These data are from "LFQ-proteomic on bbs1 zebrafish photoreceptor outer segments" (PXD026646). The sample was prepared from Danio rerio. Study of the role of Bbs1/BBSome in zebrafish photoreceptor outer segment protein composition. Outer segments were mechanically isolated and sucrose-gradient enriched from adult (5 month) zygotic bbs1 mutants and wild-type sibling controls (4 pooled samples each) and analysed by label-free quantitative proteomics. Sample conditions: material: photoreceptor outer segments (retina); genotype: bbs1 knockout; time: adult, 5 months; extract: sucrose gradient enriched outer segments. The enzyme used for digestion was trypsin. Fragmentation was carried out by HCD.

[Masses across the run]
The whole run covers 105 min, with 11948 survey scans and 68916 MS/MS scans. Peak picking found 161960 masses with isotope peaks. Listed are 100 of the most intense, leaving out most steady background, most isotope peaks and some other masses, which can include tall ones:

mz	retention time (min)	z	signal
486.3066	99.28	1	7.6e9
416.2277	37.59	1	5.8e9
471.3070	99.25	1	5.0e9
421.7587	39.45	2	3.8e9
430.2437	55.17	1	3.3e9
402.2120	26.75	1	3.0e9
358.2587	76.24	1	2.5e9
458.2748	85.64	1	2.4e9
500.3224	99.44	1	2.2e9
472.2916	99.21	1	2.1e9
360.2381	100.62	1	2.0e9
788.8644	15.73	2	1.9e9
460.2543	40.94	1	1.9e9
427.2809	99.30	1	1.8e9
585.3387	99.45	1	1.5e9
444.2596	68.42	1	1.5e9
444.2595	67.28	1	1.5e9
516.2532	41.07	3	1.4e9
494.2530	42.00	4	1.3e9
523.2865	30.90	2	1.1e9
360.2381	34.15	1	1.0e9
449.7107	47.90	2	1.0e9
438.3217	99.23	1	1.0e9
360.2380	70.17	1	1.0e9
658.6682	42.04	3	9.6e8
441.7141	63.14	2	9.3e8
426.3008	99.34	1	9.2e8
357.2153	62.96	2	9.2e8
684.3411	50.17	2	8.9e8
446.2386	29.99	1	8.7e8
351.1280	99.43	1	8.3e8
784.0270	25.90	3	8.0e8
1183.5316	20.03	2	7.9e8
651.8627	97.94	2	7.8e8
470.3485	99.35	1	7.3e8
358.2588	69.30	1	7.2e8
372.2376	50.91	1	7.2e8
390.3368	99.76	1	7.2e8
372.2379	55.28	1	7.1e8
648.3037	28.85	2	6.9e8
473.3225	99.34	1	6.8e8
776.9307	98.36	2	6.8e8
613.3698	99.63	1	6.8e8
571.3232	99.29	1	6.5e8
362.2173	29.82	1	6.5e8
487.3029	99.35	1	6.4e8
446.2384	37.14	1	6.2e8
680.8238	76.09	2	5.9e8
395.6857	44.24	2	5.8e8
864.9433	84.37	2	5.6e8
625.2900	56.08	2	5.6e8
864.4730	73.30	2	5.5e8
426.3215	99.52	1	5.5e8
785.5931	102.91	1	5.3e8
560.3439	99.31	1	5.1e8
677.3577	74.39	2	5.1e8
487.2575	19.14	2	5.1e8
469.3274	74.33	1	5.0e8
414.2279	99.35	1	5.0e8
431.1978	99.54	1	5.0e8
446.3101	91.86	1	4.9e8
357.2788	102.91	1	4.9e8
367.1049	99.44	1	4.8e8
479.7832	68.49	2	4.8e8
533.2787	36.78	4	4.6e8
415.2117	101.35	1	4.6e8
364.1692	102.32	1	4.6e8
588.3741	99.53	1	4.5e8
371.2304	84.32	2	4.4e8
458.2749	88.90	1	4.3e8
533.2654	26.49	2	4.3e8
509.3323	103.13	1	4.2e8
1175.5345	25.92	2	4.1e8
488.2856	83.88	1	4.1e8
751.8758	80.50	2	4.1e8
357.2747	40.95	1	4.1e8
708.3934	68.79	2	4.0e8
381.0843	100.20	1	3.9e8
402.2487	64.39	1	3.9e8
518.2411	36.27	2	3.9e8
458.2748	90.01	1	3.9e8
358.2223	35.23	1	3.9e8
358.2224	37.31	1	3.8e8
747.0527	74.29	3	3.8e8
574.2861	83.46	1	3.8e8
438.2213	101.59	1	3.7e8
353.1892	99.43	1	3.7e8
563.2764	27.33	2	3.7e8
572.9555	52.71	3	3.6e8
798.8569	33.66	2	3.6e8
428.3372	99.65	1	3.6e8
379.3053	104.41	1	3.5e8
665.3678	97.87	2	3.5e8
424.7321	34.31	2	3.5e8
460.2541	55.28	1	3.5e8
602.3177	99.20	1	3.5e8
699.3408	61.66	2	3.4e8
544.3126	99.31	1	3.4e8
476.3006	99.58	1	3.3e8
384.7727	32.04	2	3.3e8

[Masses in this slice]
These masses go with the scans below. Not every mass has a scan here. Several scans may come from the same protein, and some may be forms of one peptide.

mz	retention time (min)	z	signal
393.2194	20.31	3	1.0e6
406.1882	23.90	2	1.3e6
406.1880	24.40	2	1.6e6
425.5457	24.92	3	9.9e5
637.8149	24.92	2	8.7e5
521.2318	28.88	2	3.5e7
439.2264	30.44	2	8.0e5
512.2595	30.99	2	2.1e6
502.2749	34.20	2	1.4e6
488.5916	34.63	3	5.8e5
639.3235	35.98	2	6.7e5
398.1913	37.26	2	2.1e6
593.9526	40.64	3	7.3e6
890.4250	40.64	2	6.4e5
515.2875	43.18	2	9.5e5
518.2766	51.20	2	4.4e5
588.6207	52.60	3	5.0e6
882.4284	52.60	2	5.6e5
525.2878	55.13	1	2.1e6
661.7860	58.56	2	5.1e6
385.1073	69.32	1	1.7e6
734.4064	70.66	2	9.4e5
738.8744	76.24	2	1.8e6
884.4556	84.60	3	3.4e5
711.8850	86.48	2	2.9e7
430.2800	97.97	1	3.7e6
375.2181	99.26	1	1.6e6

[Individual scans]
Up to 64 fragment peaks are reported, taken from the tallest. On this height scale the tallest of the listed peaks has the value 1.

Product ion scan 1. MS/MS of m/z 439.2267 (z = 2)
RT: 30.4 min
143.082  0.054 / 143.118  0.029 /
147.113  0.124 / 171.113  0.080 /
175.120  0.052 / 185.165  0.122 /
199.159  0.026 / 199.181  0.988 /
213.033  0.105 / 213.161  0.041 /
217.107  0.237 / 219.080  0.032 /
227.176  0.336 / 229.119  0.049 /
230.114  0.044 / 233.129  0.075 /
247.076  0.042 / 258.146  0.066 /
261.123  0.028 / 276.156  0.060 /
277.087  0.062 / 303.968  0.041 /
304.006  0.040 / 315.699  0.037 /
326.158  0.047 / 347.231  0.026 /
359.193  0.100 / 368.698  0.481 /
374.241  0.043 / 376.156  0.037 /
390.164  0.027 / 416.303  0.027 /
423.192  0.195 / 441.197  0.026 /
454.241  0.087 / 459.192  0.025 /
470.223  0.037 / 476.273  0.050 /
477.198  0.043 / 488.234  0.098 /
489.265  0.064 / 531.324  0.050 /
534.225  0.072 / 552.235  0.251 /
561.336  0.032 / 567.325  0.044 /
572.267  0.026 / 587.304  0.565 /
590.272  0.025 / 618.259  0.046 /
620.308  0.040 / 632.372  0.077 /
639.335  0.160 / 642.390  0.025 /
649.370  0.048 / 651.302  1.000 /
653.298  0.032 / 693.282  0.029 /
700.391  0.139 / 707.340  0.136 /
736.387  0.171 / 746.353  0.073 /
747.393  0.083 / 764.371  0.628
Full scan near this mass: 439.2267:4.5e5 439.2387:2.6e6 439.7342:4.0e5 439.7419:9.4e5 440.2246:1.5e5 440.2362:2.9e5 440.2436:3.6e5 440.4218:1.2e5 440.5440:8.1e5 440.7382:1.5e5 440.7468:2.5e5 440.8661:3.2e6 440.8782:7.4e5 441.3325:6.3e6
Top candidate: IGSMDNIK
Match confidence: 99%
Runners-up: none
Protein: Microtubule-associated protein (mapta, A0AB32U1M7)
Peak identities: 707.340 -> y6 | 147.113 -> y1 | 171.113 -> b2 | 746.353 -> y7-H2O | 258.146 -> b3 | 489.265 -> y4 | 618.259 -> b6 | 374.241 -> y3 | 620.308 -> y5 | 143.118 -> a2

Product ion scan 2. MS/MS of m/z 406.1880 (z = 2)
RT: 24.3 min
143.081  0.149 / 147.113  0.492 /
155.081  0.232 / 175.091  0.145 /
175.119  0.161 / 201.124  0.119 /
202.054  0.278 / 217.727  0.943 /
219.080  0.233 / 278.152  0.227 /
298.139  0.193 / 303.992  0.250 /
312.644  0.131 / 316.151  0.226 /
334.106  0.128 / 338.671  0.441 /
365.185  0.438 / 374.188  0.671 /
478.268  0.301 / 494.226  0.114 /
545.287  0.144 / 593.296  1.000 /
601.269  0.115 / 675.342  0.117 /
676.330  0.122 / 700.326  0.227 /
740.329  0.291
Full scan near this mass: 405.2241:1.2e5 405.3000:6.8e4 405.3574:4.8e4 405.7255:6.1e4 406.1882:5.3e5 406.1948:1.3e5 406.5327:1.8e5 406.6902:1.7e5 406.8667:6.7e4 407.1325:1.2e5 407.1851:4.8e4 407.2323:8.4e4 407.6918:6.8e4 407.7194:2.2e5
Top candidate: AM[+15.9949]DLSMK
Match confidence: 99%
Runners-up: none
Protein: Cytochrome b-c1 complex subunit 7 (uqcrb, Q4VBV1)
Peak identities: 593.296 -> y5 | 374.188 -> precursor-CH4SO++ | 147.113 -> y1 | 365.185 -> y3 | 478.268 -> y4 | 740.329 -> y6 | 219.080 -> b2 | 155.081 -> b2-CH4SO | 278.152 -> y2 | 316.151 -> int DLS | 298.139 -> int DLS-H2O | 334.106 -> b3 | 676.330 -> y6-CH4SO

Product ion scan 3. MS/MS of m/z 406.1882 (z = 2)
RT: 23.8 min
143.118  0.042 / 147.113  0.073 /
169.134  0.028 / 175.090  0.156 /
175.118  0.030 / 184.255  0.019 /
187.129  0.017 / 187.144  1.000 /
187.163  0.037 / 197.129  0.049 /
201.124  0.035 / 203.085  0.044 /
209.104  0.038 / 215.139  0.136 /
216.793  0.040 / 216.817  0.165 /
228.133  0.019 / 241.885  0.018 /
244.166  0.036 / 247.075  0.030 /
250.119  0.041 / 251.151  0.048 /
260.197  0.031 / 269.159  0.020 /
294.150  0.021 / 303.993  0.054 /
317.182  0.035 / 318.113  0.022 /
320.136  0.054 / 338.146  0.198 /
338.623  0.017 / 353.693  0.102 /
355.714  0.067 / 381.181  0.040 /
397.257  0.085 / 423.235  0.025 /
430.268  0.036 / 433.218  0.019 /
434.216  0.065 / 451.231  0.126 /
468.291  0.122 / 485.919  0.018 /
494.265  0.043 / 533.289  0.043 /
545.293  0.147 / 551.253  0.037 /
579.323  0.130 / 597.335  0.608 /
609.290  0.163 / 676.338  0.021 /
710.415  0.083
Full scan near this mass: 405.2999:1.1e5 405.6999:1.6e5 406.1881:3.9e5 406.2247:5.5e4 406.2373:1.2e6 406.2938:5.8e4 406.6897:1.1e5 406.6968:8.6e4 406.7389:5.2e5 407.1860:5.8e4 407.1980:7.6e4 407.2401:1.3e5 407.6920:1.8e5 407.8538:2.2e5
Top candidate: AMDLSM[+15.9949]K
Match confidence: 90%
Runners-up: none
Protein: Cytochrome b-c1 complex subunit 7 (uqcrb, Q4VBV1)
Peak identities: 609.290 -> y5 | 175.090 -> a2 | 545.293 -> y5-CH4SO | 147.113 -> y1 | 203.085 -> b2 | 494.265 -> y4 | 381.181 -> y3 | 430.268 -> y4-CH4SO | 317.182 -> y3-CH4SO | 318.113 -> b3 | 676.338 -> y6-CH4SO | 294.150 -> y2

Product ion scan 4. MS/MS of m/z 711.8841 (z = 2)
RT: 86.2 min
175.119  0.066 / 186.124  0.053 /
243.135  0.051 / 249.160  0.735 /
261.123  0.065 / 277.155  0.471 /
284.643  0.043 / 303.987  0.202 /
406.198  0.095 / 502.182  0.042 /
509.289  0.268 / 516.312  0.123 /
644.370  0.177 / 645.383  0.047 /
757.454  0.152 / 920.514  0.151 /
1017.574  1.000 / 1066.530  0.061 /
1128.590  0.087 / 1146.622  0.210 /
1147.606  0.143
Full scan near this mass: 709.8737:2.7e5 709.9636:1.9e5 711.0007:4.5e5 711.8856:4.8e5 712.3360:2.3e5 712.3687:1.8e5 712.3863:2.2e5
Top candidate: YLEPYLQEVIR
Match confidence: 99%
Runners-up: none
Protein: Cytochrome b-c1 complex subunit 7 (uqcrb, Q4VBV1)
Peak identities: 1017.574 -> y8 | 249.160 -> a2 | 277.155 -> b2 | 509.289 -> y8++ | 1146.622 -> y9 | 644.370 -> y5 | 757.454 -> y6 | 920.514 -> y7 | 516.312 -> y4 | 406.198 -> b3 | 1128.590 -> y9-H2O | 175.119 -> y1 | 261.123 -> int PY | 243.135 -> int LE

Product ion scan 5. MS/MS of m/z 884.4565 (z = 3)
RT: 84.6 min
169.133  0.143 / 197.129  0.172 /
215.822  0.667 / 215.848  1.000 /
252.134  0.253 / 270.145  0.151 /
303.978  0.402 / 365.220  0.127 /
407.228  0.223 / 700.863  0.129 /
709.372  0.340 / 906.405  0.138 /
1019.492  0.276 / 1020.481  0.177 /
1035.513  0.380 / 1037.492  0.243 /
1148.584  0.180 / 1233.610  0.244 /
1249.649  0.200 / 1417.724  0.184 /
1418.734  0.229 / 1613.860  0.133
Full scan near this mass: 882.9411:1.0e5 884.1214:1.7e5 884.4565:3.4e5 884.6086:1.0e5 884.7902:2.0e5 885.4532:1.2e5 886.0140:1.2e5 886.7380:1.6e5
Top candidate: NN[+0.9840]GHSVQVSIPVPATISGGNLAEPYK at M+1
Match confidence: 50%
Runners-up: something unlisted 50%
Protein: Carbonic anhydrase (ca4a, A0A8N1Z0C7), if the peptide is right
Peak identities: 1035.513 -> y10 | 709.372 -> y14++ | 1019.492 -> b10-H2O | 252.134 -> int PAT-H2O | 1233.610 -> b12 | 1037.492 -> b10 | 1418.734 -> y14 isotope | 407.228 -> y3 | 1249.649 -> y12 | 1417.724 -> y14 | 1148.584 -> y11 | 1020.481 -> b10-NH3 | 197.129 -> int PV | 270.145 -> int PAT | 169.133 -> int PV-CO | 906.405 -> b9-H2O | 1613.860 -> y16 | 700.863 -> y14-NH3++ | 365.220 -> int PVPA

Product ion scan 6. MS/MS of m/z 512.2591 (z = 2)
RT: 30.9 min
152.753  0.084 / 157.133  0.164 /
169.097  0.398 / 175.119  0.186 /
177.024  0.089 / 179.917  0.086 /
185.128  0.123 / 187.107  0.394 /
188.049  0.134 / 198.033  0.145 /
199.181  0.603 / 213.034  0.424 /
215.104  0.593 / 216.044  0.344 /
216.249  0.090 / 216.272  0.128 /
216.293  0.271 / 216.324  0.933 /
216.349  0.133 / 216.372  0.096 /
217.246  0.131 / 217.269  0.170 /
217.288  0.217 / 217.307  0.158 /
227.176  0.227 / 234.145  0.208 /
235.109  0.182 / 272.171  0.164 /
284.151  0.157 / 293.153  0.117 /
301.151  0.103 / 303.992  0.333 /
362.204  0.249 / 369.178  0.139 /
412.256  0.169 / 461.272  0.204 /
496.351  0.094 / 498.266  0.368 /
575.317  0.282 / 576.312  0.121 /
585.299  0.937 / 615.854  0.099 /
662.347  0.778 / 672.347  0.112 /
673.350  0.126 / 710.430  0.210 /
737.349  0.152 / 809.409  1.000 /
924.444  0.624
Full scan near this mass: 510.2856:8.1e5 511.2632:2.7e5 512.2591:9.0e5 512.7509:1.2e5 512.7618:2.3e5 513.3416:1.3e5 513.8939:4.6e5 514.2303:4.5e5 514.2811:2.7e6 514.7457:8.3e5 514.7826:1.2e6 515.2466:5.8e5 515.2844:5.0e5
Top candidate: VDFSNVQSK
Match confidence: 99%
Runners-up: none
Protein: Microtubule-associated protein (mapta, A0AB32U1M7)
Peak identities: 809.409 -> y7 | 662.347 -> y6 | 924.444 -> y8 | 215.104 -> b2 | 187.107 -> a2 | 575.317 -> y5 | 362.204 -> y3 | 234.145 -> y2 | 461.272 -> y4 | 301.151 -> int SNV

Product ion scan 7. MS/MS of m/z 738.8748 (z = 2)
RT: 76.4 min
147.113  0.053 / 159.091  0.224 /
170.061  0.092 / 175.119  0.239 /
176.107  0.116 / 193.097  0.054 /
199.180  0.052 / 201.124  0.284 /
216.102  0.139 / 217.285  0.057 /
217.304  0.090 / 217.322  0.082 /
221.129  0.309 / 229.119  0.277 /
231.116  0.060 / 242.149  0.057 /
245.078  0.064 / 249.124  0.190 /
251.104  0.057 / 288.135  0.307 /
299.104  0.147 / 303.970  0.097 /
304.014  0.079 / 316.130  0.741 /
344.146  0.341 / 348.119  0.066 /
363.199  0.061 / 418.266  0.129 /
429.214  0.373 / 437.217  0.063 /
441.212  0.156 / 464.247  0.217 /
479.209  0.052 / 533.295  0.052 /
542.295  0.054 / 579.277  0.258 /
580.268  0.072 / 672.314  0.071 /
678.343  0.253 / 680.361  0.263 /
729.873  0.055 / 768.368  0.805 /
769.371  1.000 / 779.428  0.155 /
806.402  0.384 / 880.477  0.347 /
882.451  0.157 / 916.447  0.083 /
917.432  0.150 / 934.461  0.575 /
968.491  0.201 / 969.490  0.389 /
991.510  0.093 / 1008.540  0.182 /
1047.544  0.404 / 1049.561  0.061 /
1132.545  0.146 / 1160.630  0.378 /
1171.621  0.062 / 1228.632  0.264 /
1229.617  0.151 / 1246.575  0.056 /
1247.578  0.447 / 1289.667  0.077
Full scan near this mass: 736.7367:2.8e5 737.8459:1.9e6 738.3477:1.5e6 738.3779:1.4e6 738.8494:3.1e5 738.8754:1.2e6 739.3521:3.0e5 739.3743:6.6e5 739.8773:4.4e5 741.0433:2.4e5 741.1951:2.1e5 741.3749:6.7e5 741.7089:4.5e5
Top candidate: FTGYQTVFDGTLK
Match confidence: 99%
Runners-up: none
Protein: Carbonic anhydrase (ca4a, A0A8N1Z0C7)
Peak identities: 880.477 -> y8 | 221.129 -> a2 | 288.135 -> b3-H2O | 1228.632 -> y11 | 680.361 -> y6 | 249.124 -> b2 | 1008.540 -> y9 | 779.428 -> y7 | 418.266 -> y4 | 991.510 -> y9-NH3 | 231.116 -> b2-H2O | 729.873 -> precursor-H2O++ | 147.113 -> y1 | 533.295 -> y5
Probably co-isolated: WELLQQVDTSTR/2 at m/z 738.38, with 175.119 -> y1 | 316.130 -> b2 | 363.199 -> y3 | 429.214 -> b3 | 464.247 -> y4 | 542.295 -> b4 | 579.277 -> y5 | 678.343 -> y6 | 806.402 -> y7 | 934.461 -> y8 | 1047.544 -> y9 | 1160.630 -> y10 | 1289.667 -> y11

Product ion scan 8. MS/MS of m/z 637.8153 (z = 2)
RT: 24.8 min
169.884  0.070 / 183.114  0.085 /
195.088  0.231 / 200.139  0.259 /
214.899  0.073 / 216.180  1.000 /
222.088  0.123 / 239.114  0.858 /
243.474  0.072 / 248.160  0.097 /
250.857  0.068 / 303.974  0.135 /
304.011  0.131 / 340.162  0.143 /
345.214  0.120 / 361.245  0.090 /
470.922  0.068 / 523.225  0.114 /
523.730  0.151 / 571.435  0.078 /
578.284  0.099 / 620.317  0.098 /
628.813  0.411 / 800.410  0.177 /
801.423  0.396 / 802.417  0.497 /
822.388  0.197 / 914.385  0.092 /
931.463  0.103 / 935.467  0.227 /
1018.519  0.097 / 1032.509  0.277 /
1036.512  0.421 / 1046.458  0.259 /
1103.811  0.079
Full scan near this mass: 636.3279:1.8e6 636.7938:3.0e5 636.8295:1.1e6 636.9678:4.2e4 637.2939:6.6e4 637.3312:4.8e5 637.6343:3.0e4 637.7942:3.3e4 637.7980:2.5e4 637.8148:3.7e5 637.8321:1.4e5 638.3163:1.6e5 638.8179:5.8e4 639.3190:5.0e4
Top candidate: THTLSDGSDLTK
Match confidence: 99%
Runners-up: none
Protein: Prostaglandin reductase 1 (ptgr1.1, Q5PRB9)
Peak identities: 239.114 -> b2 | 1036.512 -> y10 | 628.813 -> precursor-H2O++ | 935.467 -> y9 | 822.388 -> y8 | 340.162 -> b3 | 578.284 -> y11-H2O++ | 248.160 -> y2 | 914.385 -> b9 | 361.245 -> y3

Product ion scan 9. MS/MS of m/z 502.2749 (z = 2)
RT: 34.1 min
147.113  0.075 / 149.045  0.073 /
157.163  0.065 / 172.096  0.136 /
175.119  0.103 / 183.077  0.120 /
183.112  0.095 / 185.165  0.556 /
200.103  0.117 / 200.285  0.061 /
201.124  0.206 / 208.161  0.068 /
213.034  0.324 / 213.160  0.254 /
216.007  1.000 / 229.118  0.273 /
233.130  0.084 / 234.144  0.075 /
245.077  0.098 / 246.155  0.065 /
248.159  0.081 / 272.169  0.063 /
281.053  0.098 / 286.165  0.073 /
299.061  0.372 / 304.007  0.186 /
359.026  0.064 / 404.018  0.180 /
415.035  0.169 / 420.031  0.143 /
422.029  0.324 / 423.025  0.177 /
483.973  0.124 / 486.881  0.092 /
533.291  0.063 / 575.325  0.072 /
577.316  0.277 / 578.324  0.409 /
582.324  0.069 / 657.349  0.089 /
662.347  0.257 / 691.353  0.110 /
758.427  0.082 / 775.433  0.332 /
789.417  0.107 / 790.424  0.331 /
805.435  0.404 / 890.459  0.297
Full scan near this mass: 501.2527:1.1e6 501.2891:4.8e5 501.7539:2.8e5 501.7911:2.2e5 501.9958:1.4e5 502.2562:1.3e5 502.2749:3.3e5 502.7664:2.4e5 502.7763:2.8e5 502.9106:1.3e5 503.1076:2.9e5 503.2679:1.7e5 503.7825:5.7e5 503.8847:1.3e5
Top candidate: IDLSNVQSK
Match confidence: 99%
Runners-up: none
Protein: Microtubule-associated protein (mapta, A0AB32U1M7)
Peak identities: 775.433 -> y7 | 890.459 -> y8 | 229.118 -> b2 | 662.347 -> y6 | 201.124 -> a2 | 234.144 -> y2 | 147.113 -> y1 | 575.325 -> y5

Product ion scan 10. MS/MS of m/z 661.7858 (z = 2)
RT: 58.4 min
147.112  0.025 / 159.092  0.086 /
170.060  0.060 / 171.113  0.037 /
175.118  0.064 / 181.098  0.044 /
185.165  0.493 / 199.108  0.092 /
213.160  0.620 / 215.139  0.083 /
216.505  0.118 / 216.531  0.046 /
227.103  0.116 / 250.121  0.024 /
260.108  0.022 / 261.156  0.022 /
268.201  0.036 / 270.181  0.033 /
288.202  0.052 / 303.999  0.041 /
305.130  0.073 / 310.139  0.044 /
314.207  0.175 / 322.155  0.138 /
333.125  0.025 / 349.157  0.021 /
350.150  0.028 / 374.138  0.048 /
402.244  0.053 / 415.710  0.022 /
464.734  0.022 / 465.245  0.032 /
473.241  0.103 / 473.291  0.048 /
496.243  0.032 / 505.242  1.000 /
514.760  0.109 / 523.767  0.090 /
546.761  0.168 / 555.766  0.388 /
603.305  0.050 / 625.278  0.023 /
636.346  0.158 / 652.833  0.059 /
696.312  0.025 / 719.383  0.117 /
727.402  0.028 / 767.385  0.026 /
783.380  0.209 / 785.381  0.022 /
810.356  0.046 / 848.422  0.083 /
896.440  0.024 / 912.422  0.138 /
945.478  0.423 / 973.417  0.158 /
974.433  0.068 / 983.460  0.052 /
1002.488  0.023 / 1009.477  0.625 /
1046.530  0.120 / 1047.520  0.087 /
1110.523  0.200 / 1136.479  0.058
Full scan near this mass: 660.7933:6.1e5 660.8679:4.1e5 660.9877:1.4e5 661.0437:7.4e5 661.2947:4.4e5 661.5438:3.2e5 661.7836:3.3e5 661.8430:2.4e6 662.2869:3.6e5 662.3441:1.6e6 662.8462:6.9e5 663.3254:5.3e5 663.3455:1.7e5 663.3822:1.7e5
Top candidate: WYYNAC[+57.0215]GFNK
Match confidence: 90%
Runners-up: none
Protein: Cytochrome b-c1 complex subunit 7 (uqcrb, Q4VBV1)
Peak identities: 973.417 -> y8 | 322.155 -> a2 | 159.092 -> imm W | 1136.479 -> y9 | 810.356 -> y7 | 465.245 -> y4 | 350.150 -> b2 | 696.312 -> y6 | 147.112 -> y1 | 625.278 -> y5 | 261.156 -> y2

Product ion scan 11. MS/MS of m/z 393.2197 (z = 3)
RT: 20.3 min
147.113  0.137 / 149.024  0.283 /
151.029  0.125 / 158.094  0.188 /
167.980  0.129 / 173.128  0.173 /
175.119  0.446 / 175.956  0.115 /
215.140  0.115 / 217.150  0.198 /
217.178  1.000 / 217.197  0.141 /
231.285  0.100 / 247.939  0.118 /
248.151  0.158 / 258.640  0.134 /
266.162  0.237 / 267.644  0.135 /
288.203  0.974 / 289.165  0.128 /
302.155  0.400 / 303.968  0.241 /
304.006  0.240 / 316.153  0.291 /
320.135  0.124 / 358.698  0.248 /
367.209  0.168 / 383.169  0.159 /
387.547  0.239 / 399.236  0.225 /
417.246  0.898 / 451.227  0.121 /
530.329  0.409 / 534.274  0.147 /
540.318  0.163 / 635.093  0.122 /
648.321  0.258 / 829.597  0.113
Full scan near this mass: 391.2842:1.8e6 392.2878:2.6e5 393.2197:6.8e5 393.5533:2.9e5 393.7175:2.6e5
Top candidate: HKPGGGNIEIR
Match confidence: 99%
Runners-up: none
Protein: Microtubule-associated protein (mapta, A0AB32U1M7)
Peak identities: 288.203 -> y2 | 417.246 -> y3 | 175.119 -> y1 | 530.329 -> y4 | 316.153 -> b7-NH3++ | 648.321 -> b7 | 387.547 -> precursor-NH3+++ | 266.162 -> b2 | 399.236 -> y3-H2O | 158.094 -> y1-NH3 | 383.169 -> int PGGGN | 248.151 -> b2-H2O | 534.274 -> b6 | 267.644 -> b6++ | 258.640 -> b6-H2O++

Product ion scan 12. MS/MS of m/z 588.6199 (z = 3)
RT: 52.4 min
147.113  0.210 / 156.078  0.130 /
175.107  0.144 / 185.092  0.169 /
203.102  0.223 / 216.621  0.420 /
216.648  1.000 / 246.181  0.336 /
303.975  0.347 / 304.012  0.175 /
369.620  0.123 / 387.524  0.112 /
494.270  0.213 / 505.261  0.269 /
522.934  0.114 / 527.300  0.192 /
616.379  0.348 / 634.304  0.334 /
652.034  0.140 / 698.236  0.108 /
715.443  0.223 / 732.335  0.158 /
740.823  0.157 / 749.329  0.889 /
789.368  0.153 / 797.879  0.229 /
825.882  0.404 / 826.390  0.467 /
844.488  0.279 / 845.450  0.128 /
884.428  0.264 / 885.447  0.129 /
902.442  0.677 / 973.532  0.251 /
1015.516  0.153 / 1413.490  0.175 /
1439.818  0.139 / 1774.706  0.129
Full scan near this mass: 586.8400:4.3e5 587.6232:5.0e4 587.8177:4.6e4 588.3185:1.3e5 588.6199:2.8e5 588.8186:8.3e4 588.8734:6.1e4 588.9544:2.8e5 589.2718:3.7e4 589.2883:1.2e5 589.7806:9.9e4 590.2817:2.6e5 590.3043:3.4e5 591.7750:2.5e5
Top candidate: LGLMRDDTIDEGSDVK
Match confidence: 99%
Runners-up: none
Protein: Cytochrome b-c1 complex subunit 7 (uqcrb, Q4VBV1)
Peak identities: 749.329 -> y7 | 902.442 -> b8 | 826.390 -> y15++ isotope | 825.882 -> y15++ | 246.181 -> y2 | 634.304 -> y6 | 505.261 -> y5 | 884.428 -> b8-H2O | 147.113 -> y1 | 740.823 -> y13++ | 1015.516 -> b9

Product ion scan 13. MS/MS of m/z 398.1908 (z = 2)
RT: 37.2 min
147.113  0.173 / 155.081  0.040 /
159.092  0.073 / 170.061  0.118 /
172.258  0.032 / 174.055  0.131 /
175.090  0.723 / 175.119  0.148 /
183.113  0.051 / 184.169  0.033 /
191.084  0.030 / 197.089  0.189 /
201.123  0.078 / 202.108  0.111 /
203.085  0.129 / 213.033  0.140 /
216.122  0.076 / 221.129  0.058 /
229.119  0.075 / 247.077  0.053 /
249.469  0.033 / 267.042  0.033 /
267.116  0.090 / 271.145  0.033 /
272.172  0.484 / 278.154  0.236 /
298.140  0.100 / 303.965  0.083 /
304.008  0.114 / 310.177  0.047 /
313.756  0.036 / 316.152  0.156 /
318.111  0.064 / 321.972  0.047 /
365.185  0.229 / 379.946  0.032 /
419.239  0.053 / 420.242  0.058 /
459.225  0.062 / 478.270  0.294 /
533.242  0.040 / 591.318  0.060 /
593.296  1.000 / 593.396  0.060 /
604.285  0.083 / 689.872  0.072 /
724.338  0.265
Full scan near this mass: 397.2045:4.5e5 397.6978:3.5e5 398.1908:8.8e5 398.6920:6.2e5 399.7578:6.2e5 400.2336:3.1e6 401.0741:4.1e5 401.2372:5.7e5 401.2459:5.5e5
Relative to scan 2, this peptide measures about 15.99 Da lighter. The peaks in common include scan 2's y1, y2, y3, y4 and y5. Moved by the same mass: scan 2's b2 to 203.085, b3 to 318.111, y6 to 724.338.
Top candidate: AMDLSMK
Match confidence: 99%
Runners-up: none
Protein: Cytochrome b-c1 complex subunit 7 (uqcrb, Q4VBV1)
Peak identities: 593.296 -> y5 | 175.090 -> a2 | 478.270 -> y4 | 724.338 -> y6 | 278.154 -> y2 | 365.185 -> y3 | 147.113 -> y1 | 316.152 -> int DLS | 203.085 -> b2 | 298.140 -> int DLS-H2O | 201.123 -> int LS | 229.119 -> int DL | 318.111 -> b3 | 247.077 -> int MD | 183.113 -> int LS-H2O

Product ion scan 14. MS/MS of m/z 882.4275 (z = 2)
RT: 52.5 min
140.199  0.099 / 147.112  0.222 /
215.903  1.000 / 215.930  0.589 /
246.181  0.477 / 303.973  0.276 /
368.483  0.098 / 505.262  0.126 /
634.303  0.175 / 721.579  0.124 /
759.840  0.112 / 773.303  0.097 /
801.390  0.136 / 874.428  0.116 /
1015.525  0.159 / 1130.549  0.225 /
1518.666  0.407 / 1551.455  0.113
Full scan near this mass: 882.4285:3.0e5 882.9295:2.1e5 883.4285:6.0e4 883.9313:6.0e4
Same neutral mass as scan 12, in a different charge state and at about the same time. Shared peaks include that scan's b9, y1, y2, y5 and y6.
Top candidate: LGLMRDDTIDEGSDVK
Match confidence: 90%
Runners-up: none
Protein: Cytochrome b-c1 complex subunit 7 (uqcrb, Q4VBV1)
Peak identities: 246.181 -> y2 | 1518.666 -> b14 | 1130.549 -> b10 | 147.112 -> y1 | 634.303 -> y6 | 1015.525 -> b9 | 801.390 -> b7 | 505.262 -> y5 | 759.840 -> b14++

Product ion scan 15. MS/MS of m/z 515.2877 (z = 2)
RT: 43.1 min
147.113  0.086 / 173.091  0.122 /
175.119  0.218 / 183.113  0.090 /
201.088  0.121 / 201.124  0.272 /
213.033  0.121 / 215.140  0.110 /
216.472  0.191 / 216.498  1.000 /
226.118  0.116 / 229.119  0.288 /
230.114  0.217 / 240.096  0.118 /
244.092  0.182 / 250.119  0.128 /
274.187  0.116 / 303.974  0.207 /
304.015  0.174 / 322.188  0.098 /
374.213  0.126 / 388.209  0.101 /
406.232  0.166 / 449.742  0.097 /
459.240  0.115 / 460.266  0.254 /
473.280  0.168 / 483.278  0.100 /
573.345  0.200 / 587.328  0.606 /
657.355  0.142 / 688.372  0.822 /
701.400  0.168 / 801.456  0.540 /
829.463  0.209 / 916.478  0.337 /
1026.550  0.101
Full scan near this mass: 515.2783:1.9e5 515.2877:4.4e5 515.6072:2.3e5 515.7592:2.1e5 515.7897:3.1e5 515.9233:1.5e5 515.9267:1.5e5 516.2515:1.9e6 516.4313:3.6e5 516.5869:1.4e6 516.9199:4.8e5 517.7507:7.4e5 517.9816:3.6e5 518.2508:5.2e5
Top candidate: LDLTNVQAR
Match confidence: 99%
Runners-up: none
Protein: Microtubule-associated protein (mapta, A0AB32U1M7)
Peak identities: 688.372 -> y6 | 587.328 -> y5 | 801.456 -> y7 | 916.478 -> y8 | 229.119 -> b2 | 201.124 -> a2 | 175.119 -> y1 | 473.280 -> y4 | 374.213 -> y3 | 215.140 -> int LT | 449.742 -> y8-H2O++

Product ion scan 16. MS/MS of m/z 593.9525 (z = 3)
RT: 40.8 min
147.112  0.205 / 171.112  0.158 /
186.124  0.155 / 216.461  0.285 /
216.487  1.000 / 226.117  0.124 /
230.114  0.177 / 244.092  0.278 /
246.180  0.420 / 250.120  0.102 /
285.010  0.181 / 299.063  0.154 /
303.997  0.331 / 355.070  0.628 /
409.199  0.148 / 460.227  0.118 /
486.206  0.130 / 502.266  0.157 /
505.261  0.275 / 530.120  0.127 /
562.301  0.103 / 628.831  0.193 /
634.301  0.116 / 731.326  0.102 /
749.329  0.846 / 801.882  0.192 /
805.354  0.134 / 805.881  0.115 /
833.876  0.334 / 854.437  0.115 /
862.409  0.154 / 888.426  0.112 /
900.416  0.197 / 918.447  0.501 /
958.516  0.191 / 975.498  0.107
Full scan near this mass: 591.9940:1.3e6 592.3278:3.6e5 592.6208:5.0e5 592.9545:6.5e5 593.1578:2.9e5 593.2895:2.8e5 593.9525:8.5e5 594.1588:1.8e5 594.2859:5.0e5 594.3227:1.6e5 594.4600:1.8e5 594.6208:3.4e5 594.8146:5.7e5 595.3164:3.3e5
Against scan 14, this peptide measures about 16.00 Da heavier. The peaks in common include scan 14's y1, y2, y5 and y6.
Top candidate: LGLM[+15.9949]RDDTIDEGSDVK
Match confidence: 99%
Runners-up: none
Protein: Cytochrome b-c1 complex subunit 7 (uqcrb, Q4VBV1)
Peak identities: 749.329 -> y7 | 246.180 -> y2 | 833.876 -> y15++ | 505.261 -> y5 | 147.112 -> y1 | 900.416 -> b8-H2O | 801.882 -> y15-CH4SO++ | 171.112 -> b2 | 862.409 -> y8 | 409.199 -> b7++ | 634.301 -> y6 | 854.437 -> b8-CH4SO | 731.326 -> y7-H2O

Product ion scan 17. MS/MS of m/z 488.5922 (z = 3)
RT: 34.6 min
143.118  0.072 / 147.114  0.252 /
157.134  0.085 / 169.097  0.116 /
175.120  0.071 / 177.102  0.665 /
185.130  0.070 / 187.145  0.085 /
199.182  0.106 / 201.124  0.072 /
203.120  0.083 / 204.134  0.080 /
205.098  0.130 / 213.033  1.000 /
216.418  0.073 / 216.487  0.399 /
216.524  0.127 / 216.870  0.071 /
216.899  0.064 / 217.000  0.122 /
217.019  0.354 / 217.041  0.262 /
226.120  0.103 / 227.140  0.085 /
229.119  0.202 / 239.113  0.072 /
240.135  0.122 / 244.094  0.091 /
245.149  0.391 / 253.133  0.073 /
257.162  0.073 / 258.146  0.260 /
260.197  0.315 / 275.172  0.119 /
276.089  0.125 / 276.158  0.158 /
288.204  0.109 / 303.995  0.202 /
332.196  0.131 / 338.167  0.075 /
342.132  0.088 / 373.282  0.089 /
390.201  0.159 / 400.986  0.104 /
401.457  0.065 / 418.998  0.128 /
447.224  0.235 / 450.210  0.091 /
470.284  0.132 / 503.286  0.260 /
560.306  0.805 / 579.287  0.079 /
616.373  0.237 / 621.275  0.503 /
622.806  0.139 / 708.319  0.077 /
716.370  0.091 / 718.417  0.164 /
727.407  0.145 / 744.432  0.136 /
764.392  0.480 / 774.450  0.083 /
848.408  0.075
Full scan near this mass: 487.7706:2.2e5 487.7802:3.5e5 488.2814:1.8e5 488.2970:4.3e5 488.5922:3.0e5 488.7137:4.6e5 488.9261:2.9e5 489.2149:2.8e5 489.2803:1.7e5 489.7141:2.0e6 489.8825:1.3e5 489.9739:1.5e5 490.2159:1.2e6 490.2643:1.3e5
Top candidate: HTPGGGNVQILDQK
Match confidence: 99%
Runners-up: none
Protein: Microtubule-associated protein (mapta, A0AB32U1M7)
Peak identities: 621.275 -> b7 | 258.146 -> y2-NH3 | 503.286 -> y4 | 147.114 -> y1 | 616.373 -> y5 | 390.201 -> y3 | 727.407 -> y6-NH3 | 744.432 -> y6 | 275.172 -> y2 | 450.210 -> b5 | 848.408 -> b9 | 257.162 -> y2-H2O | 239.113 -> b2

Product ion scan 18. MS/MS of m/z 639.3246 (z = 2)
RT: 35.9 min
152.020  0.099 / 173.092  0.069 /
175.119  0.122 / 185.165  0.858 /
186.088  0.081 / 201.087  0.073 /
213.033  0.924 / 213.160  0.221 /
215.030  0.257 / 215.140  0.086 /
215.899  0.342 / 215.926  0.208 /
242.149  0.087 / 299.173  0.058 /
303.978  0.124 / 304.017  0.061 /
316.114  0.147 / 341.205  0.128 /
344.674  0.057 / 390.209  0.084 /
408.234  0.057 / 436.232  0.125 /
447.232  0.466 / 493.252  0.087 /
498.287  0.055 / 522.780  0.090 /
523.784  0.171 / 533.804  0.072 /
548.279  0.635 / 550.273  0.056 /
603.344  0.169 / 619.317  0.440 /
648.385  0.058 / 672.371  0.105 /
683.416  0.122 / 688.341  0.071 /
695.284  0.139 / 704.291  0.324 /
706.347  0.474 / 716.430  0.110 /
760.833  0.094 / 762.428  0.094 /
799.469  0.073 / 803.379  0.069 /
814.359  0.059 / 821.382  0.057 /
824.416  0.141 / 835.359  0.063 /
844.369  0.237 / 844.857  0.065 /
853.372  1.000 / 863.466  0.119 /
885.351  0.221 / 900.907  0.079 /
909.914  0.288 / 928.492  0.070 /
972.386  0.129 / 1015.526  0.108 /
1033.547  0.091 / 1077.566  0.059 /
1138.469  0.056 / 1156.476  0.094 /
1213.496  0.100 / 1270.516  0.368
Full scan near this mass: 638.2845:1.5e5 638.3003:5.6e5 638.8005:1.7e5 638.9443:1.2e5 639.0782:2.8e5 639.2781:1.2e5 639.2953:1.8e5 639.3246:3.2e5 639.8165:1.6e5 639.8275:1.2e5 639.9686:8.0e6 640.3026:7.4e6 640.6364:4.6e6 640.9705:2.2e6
Top candidate: AEDVM[+15.9949]IGTQVAK
Match confidence: 90%
Runners-up: none
Protein: Prostaglandin reductase 1 (ptgr1.1, Q5PRB9)
Peak identities: 603.344 -> y6 | 316.114 -> b3 | 863.466 -> y8 | 716.430 -> y7 | 201.087 -> b2 | 799.469 -> y8-CH4SO | 173.092 -> a2 | 1077.566 -> y10

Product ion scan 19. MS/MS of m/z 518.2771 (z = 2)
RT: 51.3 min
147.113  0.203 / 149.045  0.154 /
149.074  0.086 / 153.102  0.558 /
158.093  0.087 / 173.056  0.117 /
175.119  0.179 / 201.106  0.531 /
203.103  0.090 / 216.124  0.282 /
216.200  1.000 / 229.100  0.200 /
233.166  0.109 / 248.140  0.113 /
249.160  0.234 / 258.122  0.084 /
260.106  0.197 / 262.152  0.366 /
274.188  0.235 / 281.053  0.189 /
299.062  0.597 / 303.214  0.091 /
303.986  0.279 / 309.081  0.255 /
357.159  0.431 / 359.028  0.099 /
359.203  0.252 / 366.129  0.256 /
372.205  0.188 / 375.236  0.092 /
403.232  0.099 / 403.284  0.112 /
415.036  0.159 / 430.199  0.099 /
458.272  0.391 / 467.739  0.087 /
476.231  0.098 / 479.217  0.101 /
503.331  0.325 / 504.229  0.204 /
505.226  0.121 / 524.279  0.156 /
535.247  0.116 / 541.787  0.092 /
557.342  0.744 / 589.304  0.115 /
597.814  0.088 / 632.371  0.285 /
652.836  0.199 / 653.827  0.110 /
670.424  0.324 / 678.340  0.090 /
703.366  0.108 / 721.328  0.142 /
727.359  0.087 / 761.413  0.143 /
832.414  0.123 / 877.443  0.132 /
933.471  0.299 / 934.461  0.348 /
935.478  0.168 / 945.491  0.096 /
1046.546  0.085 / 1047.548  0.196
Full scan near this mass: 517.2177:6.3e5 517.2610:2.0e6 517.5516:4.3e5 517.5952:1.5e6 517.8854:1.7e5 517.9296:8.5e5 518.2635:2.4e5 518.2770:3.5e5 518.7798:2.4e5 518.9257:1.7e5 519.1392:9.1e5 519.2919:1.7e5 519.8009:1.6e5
Top candidate: SDYLVVPSR
Match confidence: 99%
Runners-up: none
Protein: Nectin 1a isoform X2 (nectin1a, A0AC58I7T9)
Peak identities: 557.342 -> y5 | 458.272 -> y4 | 262.152 -> y2 | 670.424 -> y6 | 366.129 -> b3 | 359.203 -> y3 | 175.119 -> y1 | 479.217 -> b4 | 158.093 -> y1-NH3

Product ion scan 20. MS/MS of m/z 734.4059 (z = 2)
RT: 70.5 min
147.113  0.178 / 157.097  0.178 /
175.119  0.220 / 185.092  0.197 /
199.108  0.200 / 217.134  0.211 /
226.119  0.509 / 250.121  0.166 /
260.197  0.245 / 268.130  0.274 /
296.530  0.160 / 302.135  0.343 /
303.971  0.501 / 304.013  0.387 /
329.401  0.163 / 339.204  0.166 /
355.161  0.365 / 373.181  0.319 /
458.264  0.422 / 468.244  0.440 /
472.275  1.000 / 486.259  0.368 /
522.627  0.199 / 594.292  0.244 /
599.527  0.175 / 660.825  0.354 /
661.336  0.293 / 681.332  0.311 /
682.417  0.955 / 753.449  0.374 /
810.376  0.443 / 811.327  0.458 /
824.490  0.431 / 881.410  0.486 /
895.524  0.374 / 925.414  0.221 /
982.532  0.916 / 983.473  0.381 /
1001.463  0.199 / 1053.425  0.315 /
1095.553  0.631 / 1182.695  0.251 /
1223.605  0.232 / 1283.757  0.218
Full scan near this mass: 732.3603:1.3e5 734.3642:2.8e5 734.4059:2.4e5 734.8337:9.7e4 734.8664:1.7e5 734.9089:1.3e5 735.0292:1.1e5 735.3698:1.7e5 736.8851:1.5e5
Top candidate: SPTSLSAAAPLPDLK
Match confidence: 99%
Runners-up: none
Protein: Microtubule-associated protein (mapta, A0AB32U1M7)
Peak identities: 472.275 -> y4 | 682.417 -> y6 | 468.244 -> b5-H2O | 824.490 -> y8 | 458.264 -> a5 | 753.449 -> y7 | 895.524 -> y9 | 486.259 -> b5 | 355.161 -> b4-H2O | 268.130 -> b3-H2O | 1182.695 -> y12 | 260.197 -> y2 | 185.092 -> b2 | 157.097 -> a2 | 147.113 -> y1

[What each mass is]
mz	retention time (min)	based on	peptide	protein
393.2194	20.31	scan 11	HKPGGGNIEIR	mapta
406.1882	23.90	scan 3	AMDLSM[+15.9949]K	uqcrb
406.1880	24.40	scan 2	AM[+15.9949]DLSMK	uqcrb
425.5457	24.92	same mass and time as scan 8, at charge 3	THTLSDGSDLTK	ptgr1.1
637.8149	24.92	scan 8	THTLSDGSDLTK	ptgr1.1
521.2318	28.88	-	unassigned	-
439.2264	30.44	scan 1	IGSMDNIK	mapta
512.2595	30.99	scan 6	VDFSNVQSK	mapta
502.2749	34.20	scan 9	IDLSNVQSK	mapta
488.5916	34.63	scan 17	HTPGGGNVQILDQK	mapta
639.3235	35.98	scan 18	AEDVM[+15.9949]IGTQVAK	ptgr1.1
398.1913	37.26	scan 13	AMDLSMK	uqcrb
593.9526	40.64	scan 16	LGLM[+15.9949]RDDTIDEGSDVK	uqcrb
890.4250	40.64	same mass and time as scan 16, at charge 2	LGLM[+15.9949]RDDTIDEGSDVK	uqcrb
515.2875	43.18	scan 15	LDLTNVQAR	mapta
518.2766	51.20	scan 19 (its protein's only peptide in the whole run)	SDYLVVPSR	nectin1a (rests on one peptide)
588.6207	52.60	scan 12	LGLMRDDTIDEGSDVK	uqcrb
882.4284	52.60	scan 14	LGLMRDDTIDEGSDVK	uqcrb
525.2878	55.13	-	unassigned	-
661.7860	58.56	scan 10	WYYNAC[+57.0215]GFNK	uqcrb
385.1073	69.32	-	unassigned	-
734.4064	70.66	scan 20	SPTSLSAAAPLPDLK	mapta
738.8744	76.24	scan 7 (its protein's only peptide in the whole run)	FTGYQTVFDGTLK	ca4a (rests on one peptide)
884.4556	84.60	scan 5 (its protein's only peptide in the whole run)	NN[+0.9840]GHSVQVSIPVPATISGGNLAEPYK at M+1 (uncertain)	ca4a, if the peptide is right (rests on one peptide)
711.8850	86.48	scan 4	YLEPYLQEVIR	uqcrb
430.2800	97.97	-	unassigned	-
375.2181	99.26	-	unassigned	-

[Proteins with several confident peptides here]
- Scans 1, 6, 9, 11, 15, 17 and 20: 7 peptides of Microtubule-associated protein (mapta, A0AB32U1M7). These scans cover residues 207-221, 249-257, 266-279, 373-381, 404-412, 421-431 and 443-450 of its 508 residues.
- Scans 2, 3, 4, 10, 12, 13, 14 and 16: 4 peptides of Cytochrome b-c1 complex subunit 7 (uqcrb, Q4VBV1). These scans cover residues 20-45, 66-72 and 90-100 of its 111 residues.
- Scans 8 and 18: 2 peptides of Prostaglandin reductase 1 (ptgr1.1, Q5PRB9). These scans cover residues 60-71 and 94-105 of its 329 residues.